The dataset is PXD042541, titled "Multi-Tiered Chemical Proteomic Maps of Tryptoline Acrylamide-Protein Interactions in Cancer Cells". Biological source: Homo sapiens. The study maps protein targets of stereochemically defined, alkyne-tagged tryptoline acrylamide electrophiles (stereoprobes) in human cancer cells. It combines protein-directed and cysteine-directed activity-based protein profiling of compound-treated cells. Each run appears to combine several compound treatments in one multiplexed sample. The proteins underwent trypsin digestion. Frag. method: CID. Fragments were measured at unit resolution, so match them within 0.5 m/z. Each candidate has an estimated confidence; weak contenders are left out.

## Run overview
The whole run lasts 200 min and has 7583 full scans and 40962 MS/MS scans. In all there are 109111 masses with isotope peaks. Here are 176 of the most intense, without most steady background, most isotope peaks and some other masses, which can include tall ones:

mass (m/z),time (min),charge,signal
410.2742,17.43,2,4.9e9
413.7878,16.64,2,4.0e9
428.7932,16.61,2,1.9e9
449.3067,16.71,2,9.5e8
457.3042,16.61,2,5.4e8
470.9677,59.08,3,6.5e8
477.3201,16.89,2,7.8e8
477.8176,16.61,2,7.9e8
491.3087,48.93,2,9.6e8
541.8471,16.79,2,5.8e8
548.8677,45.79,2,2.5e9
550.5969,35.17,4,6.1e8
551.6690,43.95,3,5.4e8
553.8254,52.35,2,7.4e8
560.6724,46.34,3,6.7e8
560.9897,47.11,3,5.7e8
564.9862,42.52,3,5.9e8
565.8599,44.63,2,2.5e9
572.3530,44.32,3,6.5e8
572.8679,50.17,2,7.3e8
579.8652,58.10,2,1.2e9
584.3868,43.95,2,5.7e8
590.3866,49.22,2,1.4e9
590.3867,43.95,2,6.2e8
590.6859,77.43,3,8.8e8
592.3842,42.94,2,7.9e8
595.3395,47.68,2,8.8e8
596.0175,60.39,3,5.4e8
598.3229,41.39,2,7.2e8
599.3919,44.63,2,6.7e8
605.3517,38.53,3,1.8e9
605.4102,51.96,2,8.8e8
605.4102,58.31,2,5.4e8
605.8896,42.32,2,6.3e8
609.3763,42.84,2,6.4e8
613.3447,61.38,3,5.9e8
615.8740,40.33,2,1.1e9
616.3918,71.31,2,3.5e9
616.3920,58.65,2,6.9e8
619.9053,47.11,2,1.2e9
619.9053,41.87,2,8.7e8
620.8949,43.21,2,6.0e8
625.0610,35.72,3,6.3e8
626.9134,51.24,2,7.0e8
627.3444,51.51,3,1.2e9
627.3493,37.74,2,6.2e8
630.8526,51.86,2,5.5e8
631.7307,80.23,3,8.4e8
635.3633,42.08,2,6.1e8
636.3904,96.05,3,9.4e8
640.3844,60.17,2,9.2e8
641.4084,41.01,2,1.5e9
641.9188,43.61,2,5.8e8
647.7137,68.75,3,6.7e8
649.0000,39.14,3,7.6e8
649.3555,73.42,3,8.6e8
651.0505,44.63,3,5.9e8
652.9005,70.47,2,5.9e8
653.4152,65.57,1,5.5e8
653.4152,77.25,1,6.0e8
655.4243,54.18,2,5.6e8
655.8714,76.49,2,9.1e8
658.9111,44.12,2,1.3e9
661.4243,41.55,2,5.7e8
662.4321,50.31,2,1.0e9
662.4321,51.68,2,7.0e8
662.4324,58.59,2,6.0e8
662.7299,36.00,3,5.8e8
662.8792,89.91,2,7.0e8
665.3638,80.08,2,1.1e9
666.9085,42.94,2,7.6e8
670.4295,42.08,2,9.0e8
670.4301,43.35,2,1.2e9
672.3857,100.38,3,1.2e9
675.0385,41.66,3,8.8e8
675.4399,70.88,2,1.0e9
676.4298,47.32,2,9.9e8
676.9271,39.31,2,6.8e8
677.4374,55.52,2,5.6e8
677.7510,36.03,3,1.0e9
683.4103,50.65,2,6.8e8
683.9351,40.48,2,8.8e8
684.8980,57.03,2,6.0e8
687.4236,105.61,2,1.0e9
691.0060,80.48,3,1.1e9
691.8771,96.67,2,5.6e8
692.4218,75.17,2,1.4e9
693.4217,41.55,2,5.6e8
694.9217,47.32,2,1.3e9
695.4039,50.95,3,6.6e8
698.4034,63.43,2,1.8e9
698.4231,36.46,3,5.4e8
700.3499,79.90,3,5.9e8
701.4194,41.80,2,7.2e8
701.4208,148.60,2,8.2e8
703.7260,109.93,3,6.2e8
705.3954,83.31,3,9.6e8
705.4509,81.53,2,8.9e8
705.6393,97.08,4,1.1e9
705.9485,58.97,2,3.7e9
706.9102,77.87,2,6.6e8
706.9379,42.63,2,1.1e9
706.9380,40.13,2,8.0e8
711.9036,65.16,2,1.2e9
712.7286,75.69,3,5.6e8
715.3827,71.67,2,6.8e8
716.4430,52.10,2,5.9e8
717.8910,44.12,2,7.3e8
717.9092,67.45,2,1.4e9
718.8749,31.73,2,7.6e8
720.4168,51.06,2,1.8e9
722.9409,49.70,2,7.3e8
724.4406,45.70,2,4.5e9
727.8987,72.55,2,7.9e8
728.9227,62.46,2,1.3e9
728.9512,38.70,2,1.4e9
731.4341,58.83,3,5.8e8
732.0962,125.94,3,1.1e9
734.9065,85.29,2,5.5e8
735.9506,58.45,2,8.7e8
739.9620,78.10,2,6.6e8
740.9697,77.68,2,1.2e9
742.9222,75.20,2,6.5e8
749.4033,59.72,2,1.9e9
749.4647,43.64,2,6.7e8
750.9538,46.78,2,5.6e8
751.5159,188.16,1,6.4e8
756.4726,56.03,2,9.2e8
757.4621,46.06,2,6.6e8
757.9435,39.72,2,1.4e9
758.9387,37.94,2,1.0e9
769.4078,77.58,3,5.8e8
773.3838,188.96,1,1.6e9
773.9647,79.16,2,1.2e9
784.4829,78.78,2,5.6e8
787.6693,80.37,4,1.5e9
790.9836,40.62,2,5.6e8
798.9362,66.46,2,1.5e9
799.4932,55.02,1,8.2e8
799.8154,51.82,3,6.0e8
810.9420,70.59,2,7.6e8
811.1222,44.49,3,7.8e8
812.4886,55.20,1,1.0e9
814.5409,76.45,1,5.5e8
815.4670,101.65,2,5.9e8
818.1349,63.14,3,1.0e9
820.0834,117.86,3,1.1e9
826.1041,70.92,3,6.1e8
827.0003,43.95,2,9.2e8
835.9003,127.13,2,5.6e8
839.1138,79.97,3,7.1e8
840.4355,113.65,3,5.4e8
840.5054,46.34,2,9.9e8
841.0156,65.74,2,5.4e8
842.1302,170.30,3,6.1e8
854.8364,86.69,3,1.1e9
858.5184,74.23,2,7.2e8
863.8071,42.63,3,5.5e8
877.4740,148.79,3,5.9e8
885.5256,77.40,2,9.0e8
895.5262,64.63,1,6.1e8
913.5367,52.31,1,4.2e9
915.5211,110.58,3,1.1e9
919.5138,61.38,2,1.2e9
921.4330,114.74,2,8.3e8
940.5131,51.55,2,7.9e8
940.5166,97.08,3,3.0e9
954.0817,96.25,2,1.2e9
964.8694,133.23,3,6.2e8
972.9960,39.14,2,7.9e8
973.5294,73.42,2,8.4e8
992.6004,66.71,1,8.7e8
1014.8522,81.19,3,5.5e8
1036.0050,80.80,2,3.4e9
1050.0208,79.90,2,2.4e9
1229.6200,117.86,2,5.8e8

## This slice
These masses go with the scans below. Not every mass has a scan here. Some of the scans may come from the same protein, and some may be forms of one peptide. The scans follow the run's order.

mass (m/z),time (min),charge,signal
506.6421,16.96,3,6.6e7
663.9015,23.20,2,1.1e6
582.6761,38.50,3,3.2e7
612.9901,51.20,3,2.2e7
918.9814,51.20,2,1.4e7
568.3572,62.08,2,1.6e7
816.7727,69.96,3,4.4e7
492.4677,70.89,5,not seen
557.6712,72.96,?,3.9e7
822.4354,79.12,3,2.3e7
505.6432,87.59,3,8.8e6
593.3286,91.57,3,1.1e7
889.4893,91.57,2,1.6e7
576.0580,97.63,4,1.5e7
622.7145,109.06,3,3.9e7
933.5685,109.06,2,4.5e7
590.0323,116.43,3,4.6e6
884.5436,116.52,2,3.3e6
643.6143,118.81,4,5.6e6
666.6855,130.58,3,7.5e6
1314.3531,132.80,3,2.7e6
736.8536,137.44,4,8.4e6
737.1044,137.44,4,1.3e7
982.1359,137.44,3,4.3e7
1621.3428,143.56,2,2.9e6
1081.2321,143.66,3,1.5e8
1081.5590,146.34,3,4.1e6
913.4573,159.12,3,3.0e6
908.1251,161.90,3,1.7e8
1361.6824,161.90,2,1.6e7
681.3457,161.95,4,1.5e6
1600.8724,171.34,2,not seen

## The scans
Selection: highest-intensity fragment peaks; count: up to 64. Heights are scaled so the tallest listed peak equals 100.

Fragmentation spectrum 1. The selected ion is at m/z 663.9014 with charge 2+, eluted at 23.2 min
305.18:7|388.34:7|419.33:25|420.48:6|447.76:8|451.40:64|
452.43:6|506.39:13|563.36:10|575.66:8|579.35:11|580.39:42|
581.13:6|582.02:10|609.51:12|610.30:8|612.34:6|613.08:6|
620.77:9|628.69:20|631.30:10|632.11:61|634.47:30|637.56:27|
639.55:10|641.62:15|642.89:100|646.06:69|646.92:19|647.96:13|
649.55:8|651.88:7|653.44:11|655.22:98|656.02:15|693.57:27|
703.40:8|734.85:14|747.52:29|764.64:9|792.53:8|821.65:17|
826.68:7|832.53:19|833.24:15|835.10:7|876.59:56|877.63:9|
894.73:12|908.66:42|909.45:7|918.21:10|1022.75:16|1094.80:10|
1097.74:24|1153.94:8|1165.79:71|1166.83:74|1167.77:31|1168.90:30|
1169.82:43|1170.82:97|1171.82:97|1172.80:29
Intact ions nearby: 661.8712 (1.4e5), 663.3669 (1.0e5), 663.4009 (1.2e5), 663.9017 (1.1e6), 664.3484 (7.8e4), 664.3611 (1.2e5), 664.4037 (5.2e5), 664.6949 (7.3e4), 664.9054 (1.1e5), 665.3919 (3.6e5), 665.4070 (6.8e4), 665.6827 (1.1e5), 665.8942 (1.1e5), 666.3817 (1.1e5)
Matches:
  [+304.2071]-NSGALEK[+304.2071], 99%
Fragment annotation: y1 at 451.40, y2 at 580.39, y3 at 693.57, y4 at 764.64, y5 at 821.65, y6 at 908.66, b1 at 419.33, b2 at 506.39, b3 at 563.36, b4 at 634.47, b5 at 747.52, b6 at 876.59, precursor-H2O 2+ at 655.22, b1 M+1 at 420.48, y1 M+1 at 452.43, b6 M+1 at 877.63

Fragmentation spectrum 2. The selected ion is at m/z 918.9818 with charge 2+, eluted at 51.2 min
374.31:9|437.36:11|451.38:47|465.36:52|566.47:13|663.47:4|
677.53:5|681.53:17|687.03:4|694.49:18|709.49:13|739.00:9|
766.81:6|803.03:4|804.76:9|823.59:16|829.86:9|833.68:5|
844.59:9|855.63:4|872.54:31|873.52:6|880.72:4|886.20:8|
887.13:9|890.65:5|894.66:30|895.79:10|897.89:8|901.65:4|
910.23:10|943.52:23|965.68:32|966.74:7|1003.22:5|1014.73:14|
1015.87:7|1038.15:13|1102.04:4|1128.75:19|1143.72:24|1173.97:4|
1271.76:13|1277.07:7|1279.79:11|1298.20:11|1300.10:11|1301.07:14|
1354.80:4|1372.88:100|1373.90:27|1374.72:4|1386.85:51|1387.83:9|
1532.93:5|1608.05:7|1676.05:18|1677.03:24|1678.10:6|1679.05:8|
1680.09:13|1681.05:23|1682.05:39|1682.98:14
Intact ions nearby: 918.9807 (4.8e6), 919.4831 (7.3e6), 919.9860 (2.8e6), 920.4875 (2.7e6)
Matches:
  [+304.2071]-C[+57.0215]PFYAAEQDK[+304.2071], 99%
Fragment annotation: y1 at 451.38, y2 at 566.47, y3 at 694.49, y4 at 823.59, y5 at 894.66, y6 at 965.68, y7 at 1128.75, y9 at 1372.88, y9 2+ at 687.03, b1 at 465.36, b3 at 709.49, b4 at 872.54, b5 at 943.52, b6 at 1014.73, b7 at 1143.72, b8 at 1271.76, b9 at 1386.85, y3-NH3 at 677.53, y9-H2O at 1354.80, b4-NH3 at 855.63, a1 at 437.36, a3 at 681.53, a4 at 844.59, precursor-H2O 2+ at 910.23, b4 M+1 at 873.52, y5 M+1 at 895.79, y6 M+1 at 966.74, b6 M+1 at 1015.87, y9 M+1 at 1373.90, b9 M+1 at 1387.83

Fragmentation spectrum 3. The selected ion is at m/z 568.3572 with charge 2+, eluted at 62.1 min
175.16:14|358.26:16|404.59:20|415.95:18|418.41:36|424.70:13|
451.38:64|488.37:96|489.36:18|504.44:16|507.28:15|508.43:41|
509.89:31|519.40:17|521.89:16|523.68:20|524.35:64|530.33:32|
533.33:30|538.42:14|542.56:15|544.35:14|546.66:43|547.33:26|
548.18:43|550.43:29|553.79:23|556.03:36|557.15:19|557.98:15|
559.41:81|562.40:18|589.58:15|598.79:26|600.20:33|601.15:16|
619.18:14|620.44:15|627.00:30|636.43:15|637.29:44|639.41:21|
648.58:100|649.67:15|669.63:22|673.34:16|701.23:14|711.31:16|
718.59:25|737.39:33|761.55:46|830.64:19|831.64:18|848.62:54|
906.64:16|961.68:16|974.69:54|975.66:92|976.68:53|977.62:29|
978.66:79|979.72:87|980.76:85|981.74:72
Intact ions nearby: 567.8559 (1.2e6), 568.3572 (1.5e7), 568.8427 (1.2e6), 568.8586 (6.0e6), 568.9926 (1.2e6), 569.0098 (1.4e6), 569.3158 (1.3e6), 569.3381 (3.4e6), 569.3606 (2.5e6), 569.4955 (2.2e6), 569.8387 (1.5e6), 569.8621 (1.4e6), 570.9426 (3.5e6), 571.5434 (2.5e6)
Matches:
  [+304.2071]-LTELSLR, 70%
Fragment annotation: y1 at 175.16, y4 at 488.37, y6 at 718.59, b1 at 418.41, b2 at 519.40, b3 at 648.58, b4 at 761.55, b5 at 848.62, b6 at 961.68, y3-NH3 at 358.26, b5-H2O at 830.64, a3 at 620.44, precursor-H2O 2+ at 559.41, y4 M+1 at 489.36, b3 M+1 at 649.67

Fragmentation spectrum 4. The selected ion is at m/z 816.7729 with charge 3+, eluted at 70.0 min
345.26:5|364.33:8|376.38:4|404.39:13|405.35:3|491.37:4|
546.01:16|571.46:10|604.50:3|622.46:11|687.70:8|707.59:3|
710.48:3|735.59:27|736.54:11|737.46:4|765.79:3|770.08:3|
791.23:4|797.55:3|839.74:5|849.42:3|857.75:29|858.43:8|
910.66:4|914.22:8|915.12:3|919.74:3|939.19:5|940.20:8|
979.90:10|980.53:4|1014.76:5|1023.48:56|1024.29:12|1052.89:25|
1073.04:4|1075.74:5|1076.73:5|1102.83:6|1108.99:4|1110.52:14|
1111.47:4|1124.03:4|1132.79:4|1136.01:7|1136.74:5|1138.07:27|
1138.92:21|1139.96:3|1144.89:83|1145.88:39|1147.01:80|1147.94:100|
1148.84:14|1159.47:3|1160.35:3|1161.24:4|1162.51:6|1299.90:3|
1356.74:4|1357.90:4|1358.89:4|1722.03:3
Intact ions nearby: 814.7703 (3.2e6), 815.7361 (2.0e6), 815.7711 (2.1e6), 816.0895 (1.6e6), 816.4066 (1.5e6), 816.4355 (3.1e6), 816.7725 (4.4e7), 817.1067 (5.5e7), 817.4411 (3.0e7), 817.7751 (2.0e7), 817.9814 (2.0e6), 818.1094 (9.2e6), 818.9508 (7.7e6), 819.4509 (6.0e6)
Matches:
  [+304.2071]-VSMLPSGVGPEYAERPEVAR, 99%
Fragment annotation: y3 at 345.26, y5 at 571.46, y6 2+ at 364.33, y9 2+ at 546.01, y12 2+ at 687.70, y14 2+ at 765.79, y16 2+ at 857.75, y17 2+ at 914.22, y19 2+ at 1023.48, b1 at 404.39, b2 at 491.37, b3 at 622.46, b4 at 735.59, b6 at 919.74, b8 at 1075.74, b9 at 1132.79, b11 at 1358.89, b14 at 1722.03, b17 2+ at 1052.89, b19 2+ at 1138.07, y6-NH3 at 710.48, y8-NH3 at 910.66, y12-NH3 at 1356.74, b3-H2O at 604.50, a1 at 376.38, a4 at 707.59, y18 2+ or b16-NH3 2+ at 979.90, b1 M+1 at 405.35, b4 M+1 at 736.54

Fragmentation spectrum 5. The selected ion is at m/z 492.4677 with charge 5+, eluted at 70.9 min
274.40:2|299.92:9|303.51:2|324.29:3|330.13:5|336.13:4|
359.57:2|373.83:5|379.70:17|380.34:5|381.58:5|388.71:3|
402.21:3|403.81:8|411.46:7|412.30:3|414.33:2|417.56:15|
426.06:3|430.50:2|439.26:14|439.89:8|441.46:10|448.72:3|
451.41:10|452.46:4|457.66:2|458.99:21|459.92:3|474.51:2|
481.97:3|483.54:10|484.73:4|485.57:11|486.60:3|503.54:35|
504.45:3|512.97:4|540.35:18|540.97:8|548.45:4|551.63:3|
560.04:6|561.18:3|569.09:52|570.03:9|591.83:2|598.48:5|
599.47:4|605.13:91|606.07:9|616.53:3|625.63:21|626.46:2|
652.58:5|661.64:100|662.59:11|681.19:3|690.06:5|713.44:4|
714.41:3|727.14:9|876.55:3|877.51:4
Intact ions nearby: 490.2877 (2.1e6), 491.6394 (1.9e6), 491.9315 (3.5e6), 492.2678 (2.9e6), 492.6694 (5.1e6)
Matches:
  [+304.2071]-RQDVLYELMQTEVHHVR with an M+1 precursor, 95%
Fragment annotation: y4 at 548.45, y7 2+ at 439.26, y8 2+ at 503.54, y9 2+ at 569.09, y10 2+ at 625.63, y10 3+ at 417.56, b5 2+ at 458.99, b6 2+ at 540.35, b7 2+ at 605.13, b8 2+ at 661.64, b9 2+ at 727.14

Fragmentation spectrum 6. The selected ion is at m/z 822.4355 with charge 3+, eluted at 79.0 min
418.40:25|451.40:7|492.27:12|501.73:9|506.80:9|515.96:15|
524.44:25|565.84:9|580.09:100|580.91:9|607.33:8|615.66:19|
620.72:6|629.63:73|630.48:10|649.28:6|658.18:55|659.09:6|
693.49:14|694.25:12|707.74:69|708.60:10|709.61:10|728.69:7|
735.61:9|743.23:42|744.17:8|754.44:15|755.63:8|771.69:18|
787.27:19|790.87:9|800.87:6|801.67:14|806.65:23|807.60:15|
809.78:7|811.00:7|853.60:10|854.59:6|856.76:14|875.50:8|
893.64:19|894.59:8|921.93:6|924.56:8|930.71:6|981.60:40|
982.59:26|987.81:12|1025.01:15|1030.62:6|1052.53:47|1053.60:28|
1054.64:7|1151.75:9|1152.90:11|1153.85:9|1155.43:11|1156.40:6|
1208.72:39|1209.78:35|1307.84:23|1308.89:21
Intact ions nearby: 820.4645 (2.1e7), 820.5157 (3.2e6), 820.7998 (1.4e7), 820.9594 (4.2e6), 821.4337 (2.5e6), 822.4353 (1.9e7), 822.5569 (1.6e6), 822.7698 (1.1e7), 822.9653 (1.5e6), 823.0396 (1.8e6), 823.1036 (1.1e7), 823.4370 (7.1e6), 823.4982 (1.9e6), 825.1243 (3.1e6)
Matches:
  [+304.2071]-LPGYASHQVGVAGAVFDESTR, 99%
Fragment annotation: y4 at 492.27, y5 at 607.33, y6 at 754.44, y7 at 853.60, y8 at 924.56, y9 at 981.60, y10 at 1052.53, y11 at 1151.75, y12 at 1208.72, y13 at 1307.84, y15 2+ at 787.27, b1 at 418.40, b4 at 735.61, b5 at 806.65, b6 at 893.64, b7 at 1030.62, b7 2+ at 515.96, b8 2+ at 580.09, b9 2+ at 629.63, b10 2+ at 658.18, b11 2+ at 707.74, b12 2+ at 743.23, b13 2+ at 771.69, b15 2+ at 856.76, b17 2+ at 987.81, y6 M+1 at 755.63, b5 M+1 at 807.60, y7 M+1 at 854.59, b6 M+1 at 894.59, y9 M+1 at 982.59, y10 M+1 at 1053.60, y12 M+1 at 1209.78, y13 M+1 at 1308.89

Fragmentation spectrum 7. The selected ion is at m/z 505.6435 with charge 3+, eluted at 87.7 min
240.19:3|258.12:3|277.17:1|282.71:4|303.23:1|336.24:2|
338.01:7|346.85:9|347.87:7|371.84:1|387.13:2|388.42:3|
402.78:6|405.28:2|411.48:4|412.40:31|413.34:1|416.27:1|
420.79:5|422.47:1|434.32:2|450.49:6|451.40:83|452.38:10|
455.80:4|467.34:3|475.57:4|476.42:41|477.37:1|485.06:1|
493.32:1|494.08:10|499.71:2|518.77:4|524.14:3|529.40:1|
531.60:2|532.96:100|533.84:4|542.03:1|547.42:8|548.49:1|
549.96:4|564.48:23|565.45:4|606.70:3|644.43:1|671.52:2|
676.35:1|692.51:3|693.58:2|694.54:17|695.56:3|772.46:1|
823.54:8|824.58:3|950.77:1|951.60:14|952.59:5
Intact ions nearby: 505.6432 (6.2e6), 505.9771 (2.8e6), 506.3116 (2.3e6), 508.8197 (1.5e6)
Matches:
  [+304.2071]-ELFEQLK[+304.2071], 85%
Fragment annotation: y1 at 451.40, y2 at 564.48, y3 at 692.51, y3 2+ at 346.85, y4 2+ at 411.48, b2 at 547.42, b3 at 694.54, b4 at 823.54, b4 2+ at 412.40, b5 at 951.60, b5 2+ at 476.42, b6 2+ at 532.96, b5-H2O 2+ at 467.34, y1 M+1 at 452.38, b2 M+1 at 548.49, y2 M+1 at 565.45, b3 M+1 at 695.56, b4 M+1 at 824.58, b5 M+1 at 952.59

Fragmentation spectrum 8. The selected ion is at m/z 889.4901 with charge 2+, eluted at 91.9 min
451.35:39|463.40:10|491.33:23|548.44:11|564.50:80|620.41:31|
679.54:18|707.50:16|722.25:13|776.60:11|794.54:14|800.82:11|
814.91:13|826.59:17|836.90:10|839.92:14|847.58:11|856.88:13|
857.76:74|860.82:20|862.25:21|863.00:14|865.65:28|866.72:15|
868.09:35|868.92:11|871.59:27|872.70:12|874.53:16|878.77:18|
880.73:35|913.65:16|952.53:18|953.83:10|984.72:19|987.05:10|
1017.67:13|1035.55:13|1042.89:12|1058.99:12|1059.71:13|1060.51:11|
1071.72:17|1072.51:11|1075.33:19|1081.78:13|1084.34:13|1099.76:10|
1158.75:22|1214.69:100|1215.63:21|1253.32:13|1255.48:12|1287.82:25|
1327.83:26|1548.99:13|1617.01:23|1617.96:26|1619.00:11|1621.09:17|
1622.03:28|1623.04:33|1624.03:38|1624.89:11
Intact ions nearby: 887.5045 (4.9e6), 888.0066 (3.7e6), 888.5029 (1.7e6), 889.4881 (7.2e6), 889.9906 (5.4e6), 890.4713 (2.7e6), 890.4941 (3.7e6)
Matches:
  [+304.2071]-WESSASFDLK[+304.2071], 99%
Fragment annotation: y1 at 451.35, y2 at 564.50, y3 at 679.54, y4 at 826.59, y5 at 913.65, y6 at 984.72, y7 at 1071.72, y8 at 1158.75, y9 at 1287.82, b1 at 491.33, b2 at 620.41, b3 at 707.50, b4 at 794.54, b5 at 865.65, b6 at 952.53, b7 at 1099.76, b8 at 1214.69, b9 at 1327.83, b5-H2O at 847.58, a1 at 463.40, precursor-H2O 2+ at 880.73, b5 M+1 at 866.72, b8 M+1 at 1215.63

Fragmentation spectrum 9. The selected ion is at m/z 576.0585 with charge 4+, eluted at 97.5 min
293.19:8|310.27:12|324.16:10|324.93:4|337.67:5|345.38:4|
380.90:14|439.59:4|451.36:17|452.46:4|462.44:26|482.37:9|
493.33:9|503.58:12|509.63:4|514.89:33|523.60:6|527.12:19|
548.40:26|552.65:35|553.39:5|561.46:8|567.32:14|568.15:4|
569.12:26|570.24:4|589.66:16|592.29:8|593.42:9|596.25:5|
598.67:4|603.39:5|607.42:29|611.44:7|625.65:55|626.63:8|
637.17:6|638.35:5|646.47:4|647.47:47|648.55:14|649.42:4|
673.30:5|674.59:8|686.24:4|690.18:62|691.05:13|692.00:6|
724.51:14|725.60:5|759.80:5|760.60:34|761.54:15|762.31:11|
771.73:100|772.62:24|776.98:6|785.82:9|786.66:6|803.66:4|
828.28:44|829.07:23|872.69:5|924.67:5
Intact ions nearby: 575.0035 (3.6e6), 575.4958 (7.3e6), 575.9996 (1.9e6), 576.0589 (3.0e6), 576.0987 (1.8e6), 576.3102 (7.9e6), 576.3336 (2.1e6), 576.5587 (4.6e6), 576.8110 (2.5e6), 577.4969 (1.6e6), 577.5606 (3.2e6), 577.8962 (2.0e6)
Matches:
  [+304.2071]-QDVLYELMQTEVHHVR, 99%
Fragment annotation: y8 2+ at 503.58, y9 2+ at 569.12, y10 2+ at 625.65, y11 2+ at 690.18, y12 2+ at 771.73, y12 3+ at 514.89, y13 3+ at 552.65, b4 at 760.60, y4 or b2 at 548.40, y5 or b3 at 647.47, y13 2+ or b11 2+ at 828.28, b4 M+1 at 761.54

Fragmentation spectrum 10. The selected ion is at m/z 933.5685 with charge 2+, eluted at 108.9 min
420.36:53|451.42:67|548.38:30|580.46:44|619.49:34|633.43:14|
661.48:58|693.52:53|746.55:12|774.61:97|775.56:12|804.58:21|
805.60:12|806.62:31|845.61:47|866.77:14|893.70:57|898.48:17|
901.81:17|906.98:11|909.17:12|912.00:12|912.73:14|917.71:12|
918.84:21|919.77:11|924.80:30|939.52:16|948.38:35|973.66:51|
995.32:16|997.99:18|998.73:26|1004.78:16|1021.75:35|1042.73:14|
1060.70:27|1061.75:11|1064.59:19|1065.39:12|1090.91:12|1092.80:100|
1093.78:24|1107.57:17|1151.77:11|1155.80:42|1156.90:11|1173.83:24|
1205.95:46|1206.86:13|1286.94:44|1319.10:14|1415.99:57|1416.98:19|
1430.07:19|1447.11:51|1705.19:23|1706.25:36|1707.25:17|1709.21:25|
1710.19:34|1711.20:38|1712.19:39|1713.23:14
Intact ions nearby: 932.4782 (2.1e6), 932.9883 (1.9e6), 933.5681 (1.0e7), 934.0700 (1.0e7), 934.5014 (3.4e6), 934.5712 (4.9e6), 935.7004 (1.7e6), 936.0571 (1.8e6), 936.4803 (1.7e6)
Matches:
  [+304.2071]-DQLIAQSLLEK[+304.2071], 99%
Fragment annotation: y1 at 451.42, y2 at 580.46, y3 at 693.52, y4 at 806.62, y5 at 893.70, y6 at 1021.75, y7 at 1092.80, y8 at 1205.95, y10 at 1447.11, b1 at 420.36, b2 at 548.38, b3 at 661.48, b4 at 774.61, b5 at 845.61, b6 at 973.66, b7 at 1060.70, b8 at 1173.83, b9 at 1286.94, b10 at 1415.99, y6-NH3 at 1004.78, y10-NH3 at 1430.07, b7-H2O at 1042.73, b8-H2O at 1155.80, a3 at 633.43, a4 at 746.55, precursor-H2O 2+ at 924.80, b4 M+1 at 775.56, b7 M+1 at 1061.75, y7 M+1 at 1093.78, b8-H2O M+1 at 1156.90, y8 M+1 at 1206.86, b10 M+1 at 1416.98

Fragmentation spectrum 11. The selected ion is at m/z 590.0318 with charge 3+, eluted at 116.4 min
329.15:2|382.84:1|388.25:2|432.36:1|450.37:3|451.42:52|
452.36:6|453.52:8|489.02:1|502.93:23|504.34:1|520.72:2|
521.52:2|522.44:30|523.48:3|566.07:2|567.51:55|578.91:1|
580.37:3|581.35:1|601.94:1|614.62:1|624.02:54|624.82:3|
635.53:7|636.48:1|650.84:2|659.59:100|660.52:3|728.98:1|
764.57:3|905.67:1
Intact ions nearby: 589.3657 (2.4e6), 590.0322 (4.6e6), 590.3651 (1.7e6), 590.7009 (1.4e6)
Matches:
  [+304.2071]-TSIIDAVELAK[+304.2071], 99%
Fragment annotation: y1 at 451.42, y2 at 522.44, y3 at 635.53, y4 at 764.57, b6 2+ at 453.52, b7 2+ at 502.93, b8 2+ at 567.51, b9 2+ at 624.02, b10 2+ at 659.59, y1 M+1 at 452.36, y2 M+1 at 523.48, y3 M+1 at 636.48

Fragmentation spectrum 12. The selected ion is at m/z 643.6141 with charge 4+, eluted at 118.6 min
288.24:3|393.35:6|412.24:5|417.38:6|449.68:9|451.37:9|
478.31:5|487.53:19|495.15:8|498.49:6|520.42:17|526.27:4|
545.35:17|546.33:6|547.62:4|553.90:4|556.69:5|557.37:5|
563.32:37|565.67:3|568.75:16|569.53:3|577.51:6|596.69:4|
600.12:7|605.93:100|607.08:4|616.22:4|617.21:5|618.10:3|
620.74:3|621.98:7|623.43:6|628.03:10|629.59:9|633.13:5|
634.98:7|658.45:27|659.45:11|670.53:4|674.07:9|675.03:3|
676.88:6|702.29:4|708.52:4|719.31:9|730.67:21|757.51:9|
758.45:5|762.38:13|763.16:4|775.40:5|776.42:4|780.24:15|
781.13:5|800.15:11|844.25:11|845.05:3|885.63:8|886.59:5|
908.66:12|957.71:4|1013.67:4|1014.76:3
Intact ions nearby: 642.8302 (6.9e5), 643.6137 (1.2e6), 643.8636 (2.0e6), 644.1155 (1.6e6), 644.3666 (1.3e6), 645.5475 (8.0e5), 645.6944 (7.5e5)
Matches:
  [+304.2071]-DHVEPDHVLIVQQVLQELR, 99%
Fragment annotation: y2 at 288.24, y3 at 417.38, y4 at 545.35, y5 at 658.45, y6 at 757.51, y7 at 885.63, y8 at 1013.67, b2 at 557.37, b9 2+ at 674.07, b9 3+ at 449.68, b10 2+ at 730.67, b10 3+ at 487.53, b11 2+ at 780.24, b12 2+ at 844.25, b12 3+ at 563.32, b13 3+ at 605.93, b14 2+ at 957.71, b17 3+ at 762.38, b18 3+ at 800.15, b16 3+ or y12 2+ at 719.31, y4 M+1 at 546.33, y5 M+1 at 659.45, y6 M+1 at 758.45, y7 M+1 at 886.59, y8 M+1 at 1014.76

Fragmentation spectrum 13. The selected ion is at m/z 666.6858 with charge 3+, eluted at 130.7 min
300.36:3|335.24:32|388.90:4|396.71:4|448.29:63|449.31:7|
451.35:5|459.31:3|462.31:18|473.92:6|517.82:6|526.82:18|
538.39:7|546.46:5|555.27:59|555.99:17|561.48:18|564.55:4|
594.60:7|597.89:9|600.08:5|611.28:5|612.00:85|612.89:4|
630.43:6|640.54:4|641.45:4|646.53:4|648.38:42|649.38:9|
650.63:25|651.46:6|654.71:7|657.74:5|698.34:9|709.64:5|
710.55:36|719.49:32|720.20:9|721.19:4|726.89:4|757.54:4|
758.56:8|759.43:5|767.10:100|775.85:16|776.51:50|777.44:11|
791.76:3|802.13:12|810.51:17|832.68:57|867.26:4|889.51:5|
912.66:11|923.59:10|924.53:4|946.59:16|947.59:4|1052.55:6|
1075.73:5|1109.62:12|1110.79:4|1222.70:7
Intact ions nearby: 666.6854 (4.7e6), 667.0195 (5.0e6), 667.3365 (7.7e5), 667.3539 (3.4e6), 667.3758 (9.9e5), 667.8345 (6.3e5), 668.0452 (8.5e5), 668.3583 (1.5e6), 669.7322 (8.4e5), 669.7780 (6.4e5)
Matches:
  [+304.2071]-SAMSEIEGIQSLIC[+57.0215]R, 99%
Fragment annotation: y2 at 335.24, y3 at 448.29, y4 at 561.48, y5 at 648.38, y6 at 776.51, y6 2+ at 388.90, y7 at 889.51, y8 at 946.59, y8 2+ at 473.92, y9 at 1075.73, y9 2+ at 538.39, b5 at 810.51, b6 at 923.59, b6 2+ at 462.31, b7 at 1052.55, b7 2+ at 526.82, b8 at 1109.62, b8 2+ at 555.27, b9 at 1222.70, b9 2+ at 612.00, b11 2+ at 719.49, b12 2+ at 775.85, b13 2+ at 832.68, b14 2+ at 912.66, y5-H2O at 630.43, y6-H2O at 758.56, y11-H2O 2+ at 650.63, b7-H2O 2+ at 517.82, b8-H2O 2+ at 546.46, b11-H2O 2+ at 710.55, b12-H2O 2+ at 767.10, y3 M+1 at 449.31, y5 M+1 at 649.38, y6 M+1 at 777.44, b6 M+1 at 924.53, y8 M+1 at 947.59, b8 M+1 at 1110.79

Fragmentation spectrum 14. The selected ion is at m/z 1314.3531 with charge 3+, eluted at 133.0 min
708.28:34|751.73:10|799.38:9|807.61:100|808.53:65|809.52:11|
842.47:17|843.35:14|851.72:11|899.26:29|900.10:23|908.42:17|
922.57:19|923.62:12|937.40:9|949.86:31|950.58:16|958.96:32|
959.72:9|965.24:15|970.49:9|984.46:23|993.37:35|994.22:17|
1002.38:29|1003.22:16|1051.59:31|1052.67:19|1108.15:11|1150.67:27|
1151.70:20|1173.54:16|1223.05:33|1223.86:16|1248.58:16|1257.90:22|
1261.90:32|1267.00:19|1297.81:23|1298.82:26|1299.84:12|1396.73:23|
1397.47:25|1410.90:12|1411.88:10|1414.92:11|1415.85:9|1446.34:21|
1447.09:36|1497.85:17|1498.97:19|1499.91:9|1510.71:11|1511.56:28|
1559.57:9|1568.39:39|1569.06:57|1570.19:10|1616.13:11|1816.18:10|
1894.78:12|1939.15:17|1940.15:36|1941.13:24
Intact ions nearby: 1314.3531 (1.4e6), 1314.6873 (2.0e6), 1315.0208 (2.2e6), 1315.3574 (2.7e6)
Matches:
  [+304.2071]-FK[+304.2071]QTADDSLSLTSPNTESIFVEDPYTASLR, 99%
Fragment annotation: y7 at 807.61, y8 at 922.57, y9 at 1051.59, y10 at 1150.67, y11 at 1297.81, y12 at 1410.90, y13 at 1497.85, y17 at 1939.15, b7 2+ at 708.28, b8 2+ at 751.73, b10 2+ at 851.72, b11 2+ at 908.42, b12 2+ at 958.96, b13 2+ at 1002.38, b17 2+ at 1223.05, b22 2+ at 1510.71, b20 2+ or b7-H2O at 1396.73, b7 or y26 2+ at 1414.92, y7 M+1 at 808.53, y8 M+1 at 923.62, y9 M+1 at 1052.67, y10 M+1 at 1151.70, y12 M+1 at 1411.88, y13 M+1 at 1498.97

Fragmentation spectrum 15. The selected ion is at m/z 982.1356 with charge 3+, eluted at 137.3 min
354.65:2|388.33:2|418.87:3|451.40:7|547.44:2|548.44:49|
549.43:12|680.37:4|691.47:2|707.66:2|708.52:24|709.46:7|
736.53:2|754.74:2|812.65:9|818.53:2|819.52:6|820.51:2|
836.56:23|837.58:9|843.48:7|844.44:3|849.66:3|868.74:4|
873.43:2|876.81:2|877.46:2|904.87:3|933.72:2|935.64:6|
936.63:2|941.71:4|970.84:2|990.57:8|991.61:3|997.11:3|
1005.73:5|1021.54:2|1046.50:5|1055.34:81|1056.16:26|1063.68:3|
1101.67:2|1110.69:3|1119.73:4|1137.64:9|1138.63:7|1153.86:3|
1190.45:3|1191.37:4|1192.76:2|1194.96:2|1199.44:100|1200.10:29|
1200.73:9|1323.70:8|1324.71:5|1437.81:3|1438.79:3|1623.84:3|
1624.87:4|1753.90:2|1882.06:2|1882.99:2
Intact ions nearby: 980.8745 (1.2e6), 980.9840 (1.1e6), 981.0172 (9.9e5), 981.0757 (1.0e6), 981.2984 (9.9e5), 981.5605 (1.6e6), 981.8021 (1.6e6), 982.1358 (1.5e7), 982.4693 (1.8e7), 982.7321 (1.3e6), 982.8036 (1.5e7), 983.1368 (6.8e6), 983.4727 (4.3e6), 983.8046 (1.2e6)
Matches:
  [+304.2071]-DMEYFFGENWEEQVQC[+57.0215]PK[+304.2071], 99%
Fragment annotation: y1 at 451.40, y2 at 548.44, y3 at 708.52, y4 at 836.56, y4 2+ at 418.87, y5 at 935.64, y6 at 1063.68, y7 at 1192.76, y9 2+ at 754.74, b3 at 680.37, b4 at 843.48, b5 at 990.57, b6 at 1137.64, b8 at 1323.70, b9 at 1437.81, b10 at 1623.84, b10 2+ at 812.65, b12 2+ at 941.71, b13 2+ at 1005.73, b14 2+ at 1055.34, b16 2+ at 1199.44, y3-NH3 at 691.47, y4-H2O at 818.53, y4-NH3 at 819.52, y2 M+1 at 549.43, y3 M+1 at 709.46, y4-NH3 M+1 at 820.51, y4 M+1 at 837.58, b4 M+1 at 844.44, y5 M+1 at 936.63, b5 M+1 at 991.61, b6 M+1 at 1138.63, b8 M+1 at 1324.71, b9 M+1 at 1438.79, b10 M+1 at 1624.87

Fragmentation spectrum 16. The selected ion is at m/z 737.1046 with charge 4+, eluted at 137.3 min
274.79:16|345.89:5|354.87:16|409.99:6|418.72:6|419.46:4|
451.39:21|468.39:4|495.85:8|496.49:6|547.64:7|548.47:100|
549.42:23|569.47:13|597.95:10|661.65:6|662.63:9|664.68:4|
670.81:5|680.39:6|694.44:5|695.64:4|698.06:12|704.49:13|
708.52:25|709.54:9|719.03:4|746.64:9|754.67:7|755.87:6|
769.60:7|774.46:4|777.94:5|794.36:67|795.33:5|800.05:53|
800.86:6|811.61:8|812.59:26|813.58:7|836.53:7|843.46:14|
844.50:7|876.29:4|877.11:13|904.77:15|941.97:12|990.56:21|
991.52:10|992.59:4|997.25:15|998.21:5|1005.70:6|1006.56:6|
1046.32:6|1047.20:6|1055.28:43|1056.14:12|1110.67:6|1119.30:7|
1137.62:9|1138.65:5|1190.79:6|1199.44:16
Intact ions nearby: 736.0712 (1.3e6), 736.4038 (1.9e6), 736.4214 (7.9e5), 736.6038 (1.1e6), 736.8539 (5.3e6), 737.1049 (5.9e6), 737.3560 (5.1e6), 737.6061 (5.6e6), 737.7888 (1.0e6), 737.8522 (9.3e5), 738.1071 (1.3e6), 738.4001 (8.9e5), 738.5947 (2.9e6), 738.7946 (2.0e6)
Matches:
  [+304.2071]-DMEYFFGENWEEQVQC[+57.0215]PK[+304.2071] with an M+1 precursor, 95%
Fragment annotation: y1 at 451.39, y2 at 548.47, y2 2+ at 274.79, y3 at 708.52, y3 2+ at 354.87, y4 at 836.53, y5 2+ at 468.39, y9 2+ at 754.67, y10 2+ at 811.61, y12 2+ at 904.77, b3 at 680.39, b4 at 843.46, b5 at 990.56, b6 at 1137.62, b6 2+ at 569.47, b7 2+ at 597.95, b10 2+ at 812.59, b11 2+ at 877.11, b13 2+ at 1005.70, b14 2+ at 1055.28, b15 2+ at 1119.30, b16 2+ at 1199.44, y2 M+1 at 549.42, y3 M+1 at 709.54, b4 M+1 at 844.50, b5 M+1 at 991.52, b6 M+1 at 1138.65

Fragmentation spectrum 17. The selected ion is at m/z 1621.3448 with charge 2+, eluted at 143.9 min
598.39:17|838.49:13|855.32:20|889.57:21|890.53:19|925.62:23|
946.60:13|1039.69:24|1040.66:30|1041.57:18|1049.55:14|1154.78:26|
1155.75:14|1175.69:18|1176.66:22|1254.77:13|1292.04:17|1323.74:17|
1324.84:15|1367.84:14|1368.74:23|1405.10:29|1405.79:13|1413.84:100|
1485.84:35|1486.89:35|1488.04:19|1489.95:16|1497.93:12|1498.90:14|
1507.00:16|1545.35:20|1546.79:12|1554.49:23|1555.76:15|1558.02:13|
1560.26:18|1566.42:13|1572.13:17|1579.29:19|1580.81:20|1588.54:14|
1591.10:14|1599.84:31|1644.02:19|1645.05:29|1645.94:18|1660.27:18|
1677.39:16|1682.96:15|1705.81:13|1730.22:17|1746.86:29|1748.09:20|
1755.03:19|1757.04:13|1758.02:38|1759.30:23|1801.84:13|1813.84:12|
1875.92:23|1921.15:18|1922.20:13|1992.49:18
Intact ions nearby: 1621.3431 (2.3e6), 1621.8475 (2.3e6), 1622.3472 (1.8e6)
Matches:
  [+304.2071]-LPSTGEGTQFYLFENVDNAQQFK[+304.2071], 90%
Fragment annotation: y2 at 598.39, y5 at 925.62, y6 at 1039.69, y7 at 1154.78, y9 at 1367.84, y11 at 1644.02, y12 at 1757.04, b6 at 889.57, b7 at 946.60, b9 at 1175.69, b11 at 1485.84, y7 M+1 at 1155.75, b11 M+1 at 1486.89

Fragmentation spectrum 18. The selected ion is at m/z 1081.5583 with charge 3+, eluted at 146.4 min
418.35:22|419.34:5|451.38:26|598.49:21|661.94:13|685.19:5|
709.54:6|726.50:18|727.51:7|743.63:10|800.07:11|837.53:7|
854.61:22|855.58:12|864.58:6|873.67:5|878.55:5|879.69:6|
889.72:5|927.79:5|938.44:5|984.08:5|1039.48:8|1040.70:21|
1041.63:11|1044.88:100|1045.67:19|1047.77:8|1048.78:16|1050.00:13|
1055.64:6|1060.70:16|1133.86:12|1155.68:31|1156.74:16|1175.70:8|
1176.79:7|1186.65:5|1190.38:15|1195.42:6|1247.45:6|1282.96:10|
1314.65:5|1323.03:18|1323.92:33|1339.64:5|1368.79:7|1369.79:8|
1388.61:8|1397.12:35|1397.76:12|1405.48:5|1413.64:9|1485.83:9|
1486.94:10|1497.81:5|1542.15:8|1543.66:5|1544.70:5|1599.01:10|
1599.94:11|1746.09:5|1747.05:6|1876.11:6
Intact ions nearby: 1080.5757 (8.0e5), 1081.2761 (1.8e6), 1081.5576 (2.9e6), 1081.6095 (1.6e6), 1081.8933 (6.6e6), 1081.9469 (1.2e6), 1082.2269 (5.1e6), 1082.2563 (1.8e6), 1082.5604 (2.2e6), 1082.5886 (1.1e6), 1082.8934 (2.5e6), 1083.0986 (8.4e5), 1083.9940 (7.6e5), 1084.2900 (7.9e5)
Relative to scan 17, this peptide measures about 0.98 Da heavier. Shared peaks include that scan's b6, b9, b11 and y2.
Matches:
  [+304.2071]-LPSTGEGTQFYLFENVDN[+0.9840]AQQFK[+304.2071], 55%
  [+304.2071]-LPSTGEGTQFYLFENVDNAQ[+0.9840]QFK[+304.2071], 25%
  [+304.2071]-LPSTGEGTQFYLFENVDNAQQ[+0.9840]FK[+304.2071], 10%
Same sequence; the site is what is uncertain.
Fragment annotation (top candidate): y1 at 451.38, y2 at 598.49, y3 at 726.50, y4 at 854.61, y6 at 1040.70, y7 at 1155.68, y9 at 1368.79, y9 2+ at 685.19, y10 at 1497.81, y12 2+ at 879.69, y22 2+ at 1413.64, b1 at 418.35, b6 at 889.72, b8 at 1047.77, b9 at 1175.70, b10 2+ at 661.94, b11 at 1485.83, b11 2+ at 743.63, b12 at 1599.01, b12 2+ at 800.07, b13 at 1746.09, b13 2+ at 873.67, b16 2+ at 1044.88, b19 2+ at 1195.42, b21 2+ at 1323.03, b22 2+ at 1397.12, y3-NH3 at 709.54, y4-NH3 at 837.53, b13-H2O 2+ at 864.58, b1 M+1 at 419.34, y3 M+1 at 727.51, y4 M+1 at 855.58, y6 M+1 at 1041.63, y7 M+1 at 1156.74, b9 M+1 at 1176.79, b11 M+1 at 1486.94, b12 M+1 at 1599.94, b13 M+1 at 1747.05

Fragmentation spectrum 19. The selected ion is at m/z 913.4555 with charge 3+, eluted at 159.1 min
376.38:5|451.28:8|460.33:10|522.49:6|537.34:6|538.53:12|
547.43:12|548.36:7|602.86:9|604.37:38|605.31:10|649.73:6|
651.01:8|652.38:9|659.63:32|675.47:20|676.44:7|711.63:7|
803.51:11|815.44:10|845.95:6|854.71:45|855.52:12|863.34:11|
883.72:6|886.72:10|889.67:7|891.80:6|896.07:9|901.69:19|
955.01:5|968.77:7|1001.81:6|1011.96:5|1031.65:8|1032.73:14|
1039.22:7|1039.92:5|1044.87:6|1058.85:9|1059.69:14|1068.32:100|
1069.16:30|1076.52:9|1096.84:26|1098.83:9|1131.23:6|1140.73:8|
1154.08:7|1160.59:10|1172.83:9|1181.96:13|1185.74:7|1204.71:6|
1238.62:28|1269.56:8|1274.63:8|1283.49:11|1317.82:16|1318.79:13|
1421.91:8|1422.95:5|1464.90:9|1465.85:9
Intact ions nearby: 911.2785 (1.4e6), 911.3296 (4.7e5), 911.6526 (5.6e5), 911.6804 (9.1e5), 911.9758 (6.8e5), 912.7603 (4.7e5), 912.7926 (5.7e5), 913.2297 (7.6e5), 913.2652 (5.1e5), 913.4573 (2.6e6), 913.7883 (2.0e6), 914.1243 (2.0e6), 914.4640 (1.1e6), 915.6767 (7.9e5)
Matches:
  [+304.2071]-AFEYNM[+15.9949]QIFNELDQAGSTLAR, 99%
Fragment annotation: y4 at 460.33, y5 at 547.43, y6 at 604.37, y7 at 675.47, y8 at 803.51, y10 at 1031.65, y11 at 1160.59, y12 at 1274.63, y13 2+ at 711.63, b1 at 376.38, b3 at 652.38, b4 at 815.44, b6 at 1076.52, b7 at 1204.71, b7 2+ at 602.86, b8 at 1317.82, b8 2+ at 659.63, b9 at 1464.90, b11 2+ at 854.71, b13 2+ at 968.77, b14 2+ at 1032.73, b15 2+ at 1068.32, b16 2+ at 1096.84, b17-H2O 2+ at 1131.23, y20 2+ or b18-H2O 2+ at 1181.96, y6 M+1 at 605.31, y7 M+1 at 676.44, b8 M+1 at 1318.79, b9 M+1 at 1465.85

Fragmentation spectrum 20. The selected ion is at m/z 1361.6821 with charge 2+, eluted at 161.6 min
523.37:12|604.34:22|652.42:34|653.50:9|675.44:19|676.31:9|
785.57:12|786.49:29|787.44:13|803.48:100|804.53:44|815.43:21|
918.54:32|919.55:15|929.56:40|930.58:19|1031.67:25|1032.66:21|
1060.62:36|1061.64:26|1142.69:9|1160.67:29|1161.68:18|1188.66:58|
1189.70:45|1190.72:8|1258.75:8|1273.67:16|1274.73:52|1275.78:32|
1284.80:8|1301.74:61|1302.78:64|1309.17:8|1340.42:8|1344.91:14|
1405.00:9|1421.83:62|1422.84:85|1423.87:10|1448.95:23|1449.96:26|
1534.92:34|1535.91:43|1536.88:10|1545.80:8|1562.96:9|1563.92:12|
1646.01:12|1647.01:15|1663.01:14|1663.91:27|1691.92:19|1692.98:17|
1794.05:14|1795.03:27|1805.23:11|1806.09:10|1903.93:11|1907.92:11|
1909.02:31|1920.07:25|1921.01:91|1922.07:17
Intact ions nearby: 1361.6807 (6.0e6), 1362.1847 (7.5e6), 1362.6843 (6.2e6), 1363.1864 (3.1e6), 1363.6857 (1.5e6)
Compared with scan 19, the neutral mass is about 16.00 Da lighter. The peaks in common include scan 19's b3, b4, y6, y7, y8, y10, y11 and y12. Moved by the same mass: scan 19's b6 to 1060.62, b7 to 1188.66, b8 to 1301.74, b9 to 1448.95.
Matches:
  [+304.2071]-AFEYNMQIFNELDQAGSTLAR, 99%
Fragment annotation: y6 at 604.34, y7 at 675.44, y8 at 803.48, y9 at 918.54, y10 at 1031.67, y11 at 1160.67, y12 at 1274.73, y13 at 1421.83, y14 at 1534.92, y15 at 1663.01, y16 at 1794.05, y17 at 1907.92, b2 at 523.37, b3 at 652.42, b4 at 815.43, b5 at 929.56, b6 at 1060.62, b7 at 1188.66, b8 at 1301.74, b9 at 1448.95, b10 at 1562.96, b11 at 1691.92, b13 at 1920.07, y8-H2O at 785.57, y8-NH3 at 786.49, y11-H2O at 1142.69, b8-NH3 at 1284.80, b10-NH3 at 1545.80, a8 at 1273.67, a11 at 1663.91, b3 M+1 at 653.50, y7 M+1 at 676.31, y8-NH3 M+1 at 787.44, y8 M+1 at 804.53, y9 M+1 at 919.55, b5 M+1 at 930.58, y10 M+1 at 1032.66, b6 M+1 at 1061.64, y11 M+1 at 1161.68, b7 M+1 at 1189.70, y12 M+1 at 1275.78, b11 M+1 at 1692.98

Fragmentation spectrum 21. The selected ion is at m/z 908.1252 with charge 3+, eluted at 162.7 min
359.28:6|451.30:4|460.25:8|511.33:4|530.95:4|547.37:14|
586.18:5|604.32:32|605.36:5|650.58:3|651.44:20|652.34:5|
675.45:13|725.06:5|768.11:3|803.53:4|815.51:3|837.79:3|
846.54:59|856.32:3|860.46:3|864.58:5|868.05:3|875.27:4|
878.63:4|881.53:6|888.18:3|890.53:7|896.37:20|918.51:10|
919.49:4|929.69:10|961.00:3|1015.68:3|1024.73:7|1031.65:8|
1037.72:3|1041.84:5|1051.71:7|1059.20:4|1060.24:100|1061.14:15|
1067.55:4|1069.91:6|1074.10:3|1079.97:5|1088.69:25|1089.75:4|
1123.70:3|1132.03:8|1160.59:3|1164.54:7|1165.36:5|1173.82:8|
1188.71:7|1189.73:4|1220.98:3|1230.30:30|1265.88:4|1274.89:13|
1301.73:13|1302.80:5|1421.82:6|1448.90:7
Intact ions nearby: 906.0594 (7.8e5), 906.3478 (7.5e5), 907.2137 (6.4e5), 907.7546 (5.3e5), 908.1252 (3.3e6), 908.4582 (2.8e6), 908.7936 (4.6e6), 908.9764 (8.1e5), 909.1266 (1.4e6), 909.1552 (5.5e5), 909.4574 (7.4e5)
Same neutral mass as scan 20, at another charge. The peaks in common include scan 20's b9, y6, y7, y8, y9, y10, y11 and y13.
Matches:
  [+304.2071]-AFEYNMQIFNELDQAGSTLAR, 99%
Fragment annotation: y3 at 359.28, y5 at 547.37, y6 at 604.32, y7 at 675.45, y8 at 803.53, y9 at 918.51, y10 at 1031.65, y11 at 1160.59, y13 at 1421.82, y14 2+ at 768.11, b4 at 815.51, b5 at 929.69, b7 at 1188.71, b8 at 1301.73, b8 2+ at 651.44, b9 at 1448.90, b11 2+ at 846.54, b14 2+ at 1024.73, b15 2+ at 1060.24, b16 2+ at 1088.69, b17 2+ at 1132.03, b19-H2O 2+ at 1230.30, b20 2+ or y12 at 1274.89, y6 M+1 at 605.36, y9 M+1 at 919.49, b7 M+1 at 1189.73, b8 M+1 at 1302.80

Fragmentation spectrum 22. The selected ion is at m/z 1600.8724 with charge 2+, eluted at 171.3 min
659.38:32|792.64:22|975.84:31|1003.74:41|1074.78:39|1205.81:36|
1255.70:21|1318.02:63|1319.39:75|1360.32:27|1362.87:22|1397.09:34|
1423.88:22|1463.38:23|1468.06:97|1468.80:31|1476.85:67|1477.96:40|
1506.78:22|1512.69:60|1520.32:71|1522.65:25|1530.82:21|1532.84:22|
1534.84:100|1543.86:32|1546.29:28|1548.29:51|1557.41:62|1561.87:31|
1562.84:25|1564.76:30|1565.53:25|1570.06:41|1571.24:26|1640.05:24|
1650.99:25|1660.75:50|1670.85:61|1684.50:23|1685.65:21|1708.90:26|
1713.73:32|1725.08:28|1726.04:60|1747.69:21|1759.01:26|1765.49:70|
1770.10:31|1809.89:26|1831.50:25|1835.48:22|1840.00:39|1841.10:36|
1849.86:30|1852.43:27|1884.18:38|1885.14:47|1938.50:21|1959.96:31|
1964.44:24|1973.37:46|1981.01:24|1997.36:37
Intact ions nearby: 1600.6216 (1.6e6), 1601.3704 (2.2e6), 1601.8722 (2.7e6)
Matches:
  [+304.2071]-IIQNTEAGTEDYEDLTQALNLIK[+304.2071], 90%
Fragment annotation: y6 at 975.84, y9 at 1318.02, y11 at 1561.87, y12 at 1725.08, y13 at 1840.00, b6 at 1003.74, b7 at 1074.78, b11 at 1476.85, b12 at 1640.05, b14 at 1884.18, b11 M+1 at 1477.96, y11 M+1 at 1562.84, y13 M+1 at 1841.10, b14 M+1 at 1885.14

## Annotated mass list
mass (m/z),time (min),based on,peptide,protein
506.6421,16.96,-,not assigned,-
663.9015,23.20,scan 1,[+304.2071]-NSGALEK[+304.2071],HMOX2
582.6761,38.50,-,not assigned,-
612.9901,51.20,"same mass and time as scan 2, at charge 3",[+304.2071]-C[+57.0215]PFYAAEQDK[+304.2071],HMOX2
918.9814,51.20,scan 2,[+304.2071]-C[+57.0215]PFYAAEQDK[+304.2071],HMOX2
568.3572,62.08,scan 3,[+304.2071]-LTELSLR (uncertain),"ASTE1, if the peptide is right"
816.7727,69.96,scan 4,[+304.2071]-VSMLPSGVGPEYAERPEVAR,ARHGEF18
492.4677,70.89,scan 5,[+304.2071]-RQDVLYELMQTEVHHVR with an M+1 precursor,ARHGEF18
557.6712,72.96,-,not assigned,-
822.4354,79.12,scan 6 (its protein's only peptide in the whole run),[+304.2071]-LPGYASHQVGVAGAVFDESTR,NUDT6 (rests on one peptide)
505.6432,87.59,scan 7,[+304.2071]-ELFEQLK[+304.2071],GON4L (or a close relative)
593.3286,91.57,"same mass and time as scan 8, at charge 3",[+304.2071]-WESSASFDLK[+304.2071],ARHGEF18
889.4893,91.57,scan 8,[+304.2071]-WESSASFDLK[+304.2071],ARHGEF18
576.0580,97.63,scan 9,[+304.2071]-QDVLYELMQTEVHHVR,ARHGEF18
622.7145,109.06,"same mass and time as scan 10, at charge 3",[+304.2071]-DQLIAQSLLEK[+304.2071],ARHGEF18
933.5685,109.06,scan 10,[+304.2071]-DQLIAQSLLEK[+304.2071],ARHGEF18
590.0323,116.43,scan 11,[+304.2071]-TSIIDAVELAK[+304.2071],ASTE1
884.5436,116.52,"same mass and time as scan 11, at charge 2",[+304.2071]-TSIIDAVELAK[+304.2071],ASTE1
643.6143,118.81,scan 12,[+304.2071]-DHVEPDHVLIVQQVLQELR,ARHGEF18
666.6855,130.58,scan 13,[+304.2071]-SAMSEIEGIQSLIC[+57.0215]R,ARHGEF18
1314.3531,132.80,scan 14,[+304.2071]-FK[+304.2071]QTADDSLSLTSPNTESIFVEDPYTASLR,ARHGEF18
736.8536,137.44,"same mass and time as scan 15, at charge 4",[+304.2071]-DMEYFFGENWEEQVQC[+57.0215]PK[+304.2071],HMOX2
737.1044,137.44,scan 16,[+304.2071]-DMEYFFGENWEEQVQC[+57.0215]PK[+304.2071] with an M+1 precursor,HMOX2
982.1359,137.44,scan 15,[+304.2071]-DMEYFFGENWEEQVQC[+57.0215]PK[+304.2071],HMOX2
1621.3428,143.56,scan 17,[+304.2071]-LPSTGEGTQFYLFENVDNAQQFK[+304.2071],HMOX2
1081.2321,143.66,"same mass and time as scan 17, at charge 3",[+304.2071]-LPSTGEGTQFYLFENVDNAQQFK[+304.2071],HMOX2
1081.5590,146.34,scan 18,[+304.2071]-LPSTGEGTQFYLFENVDN[+0.9840]AQQFK[+304.2071] (site uncertain),HMOX2
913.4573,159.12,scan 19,[+304.2071]-AFEYNM[+15.9949]QIFNELDQAGSTLAR,HMOX2
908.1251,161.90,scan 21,[+304.2071]-AFEYNMQIFNELDQAGSTLAR,HMOX2
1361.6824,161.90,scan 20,[+304.2071]-AFEYNMQIFNELDQAGSTLAR,HMOX2
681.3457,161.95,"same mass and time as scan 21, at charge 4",[+304.2071]-AFEYNMQIFNELDQAGSTLAR,HMOX2
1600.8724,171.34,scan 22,[+304.2071]-IIQNTEAGTEDYEDLTQALNLIK[+304.2071],ARHGEF18

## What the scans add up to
- Scans 1, 2, 15, 16, 17, 18, 19, 20 and 21: 5 peptides of Heme oxygenase 2 (HMOX2, P30519). These scans cover residues 18-24, 112-129, 177-199, 226-246 and 265-274 of its 316 residues.
- Scans 4, 5, 8, 9, 10, 12, 13, 14 and 22: 9 peptides of Rho guanine nucleotide exchange factor 18 (ARHGEF18, Q6ZSZ5). These scans cover residues 193-211, 385-414, 448-464, 613-635, 824-834, 874-888, 1180-1199 and 1259-1268 of its 1361 residues.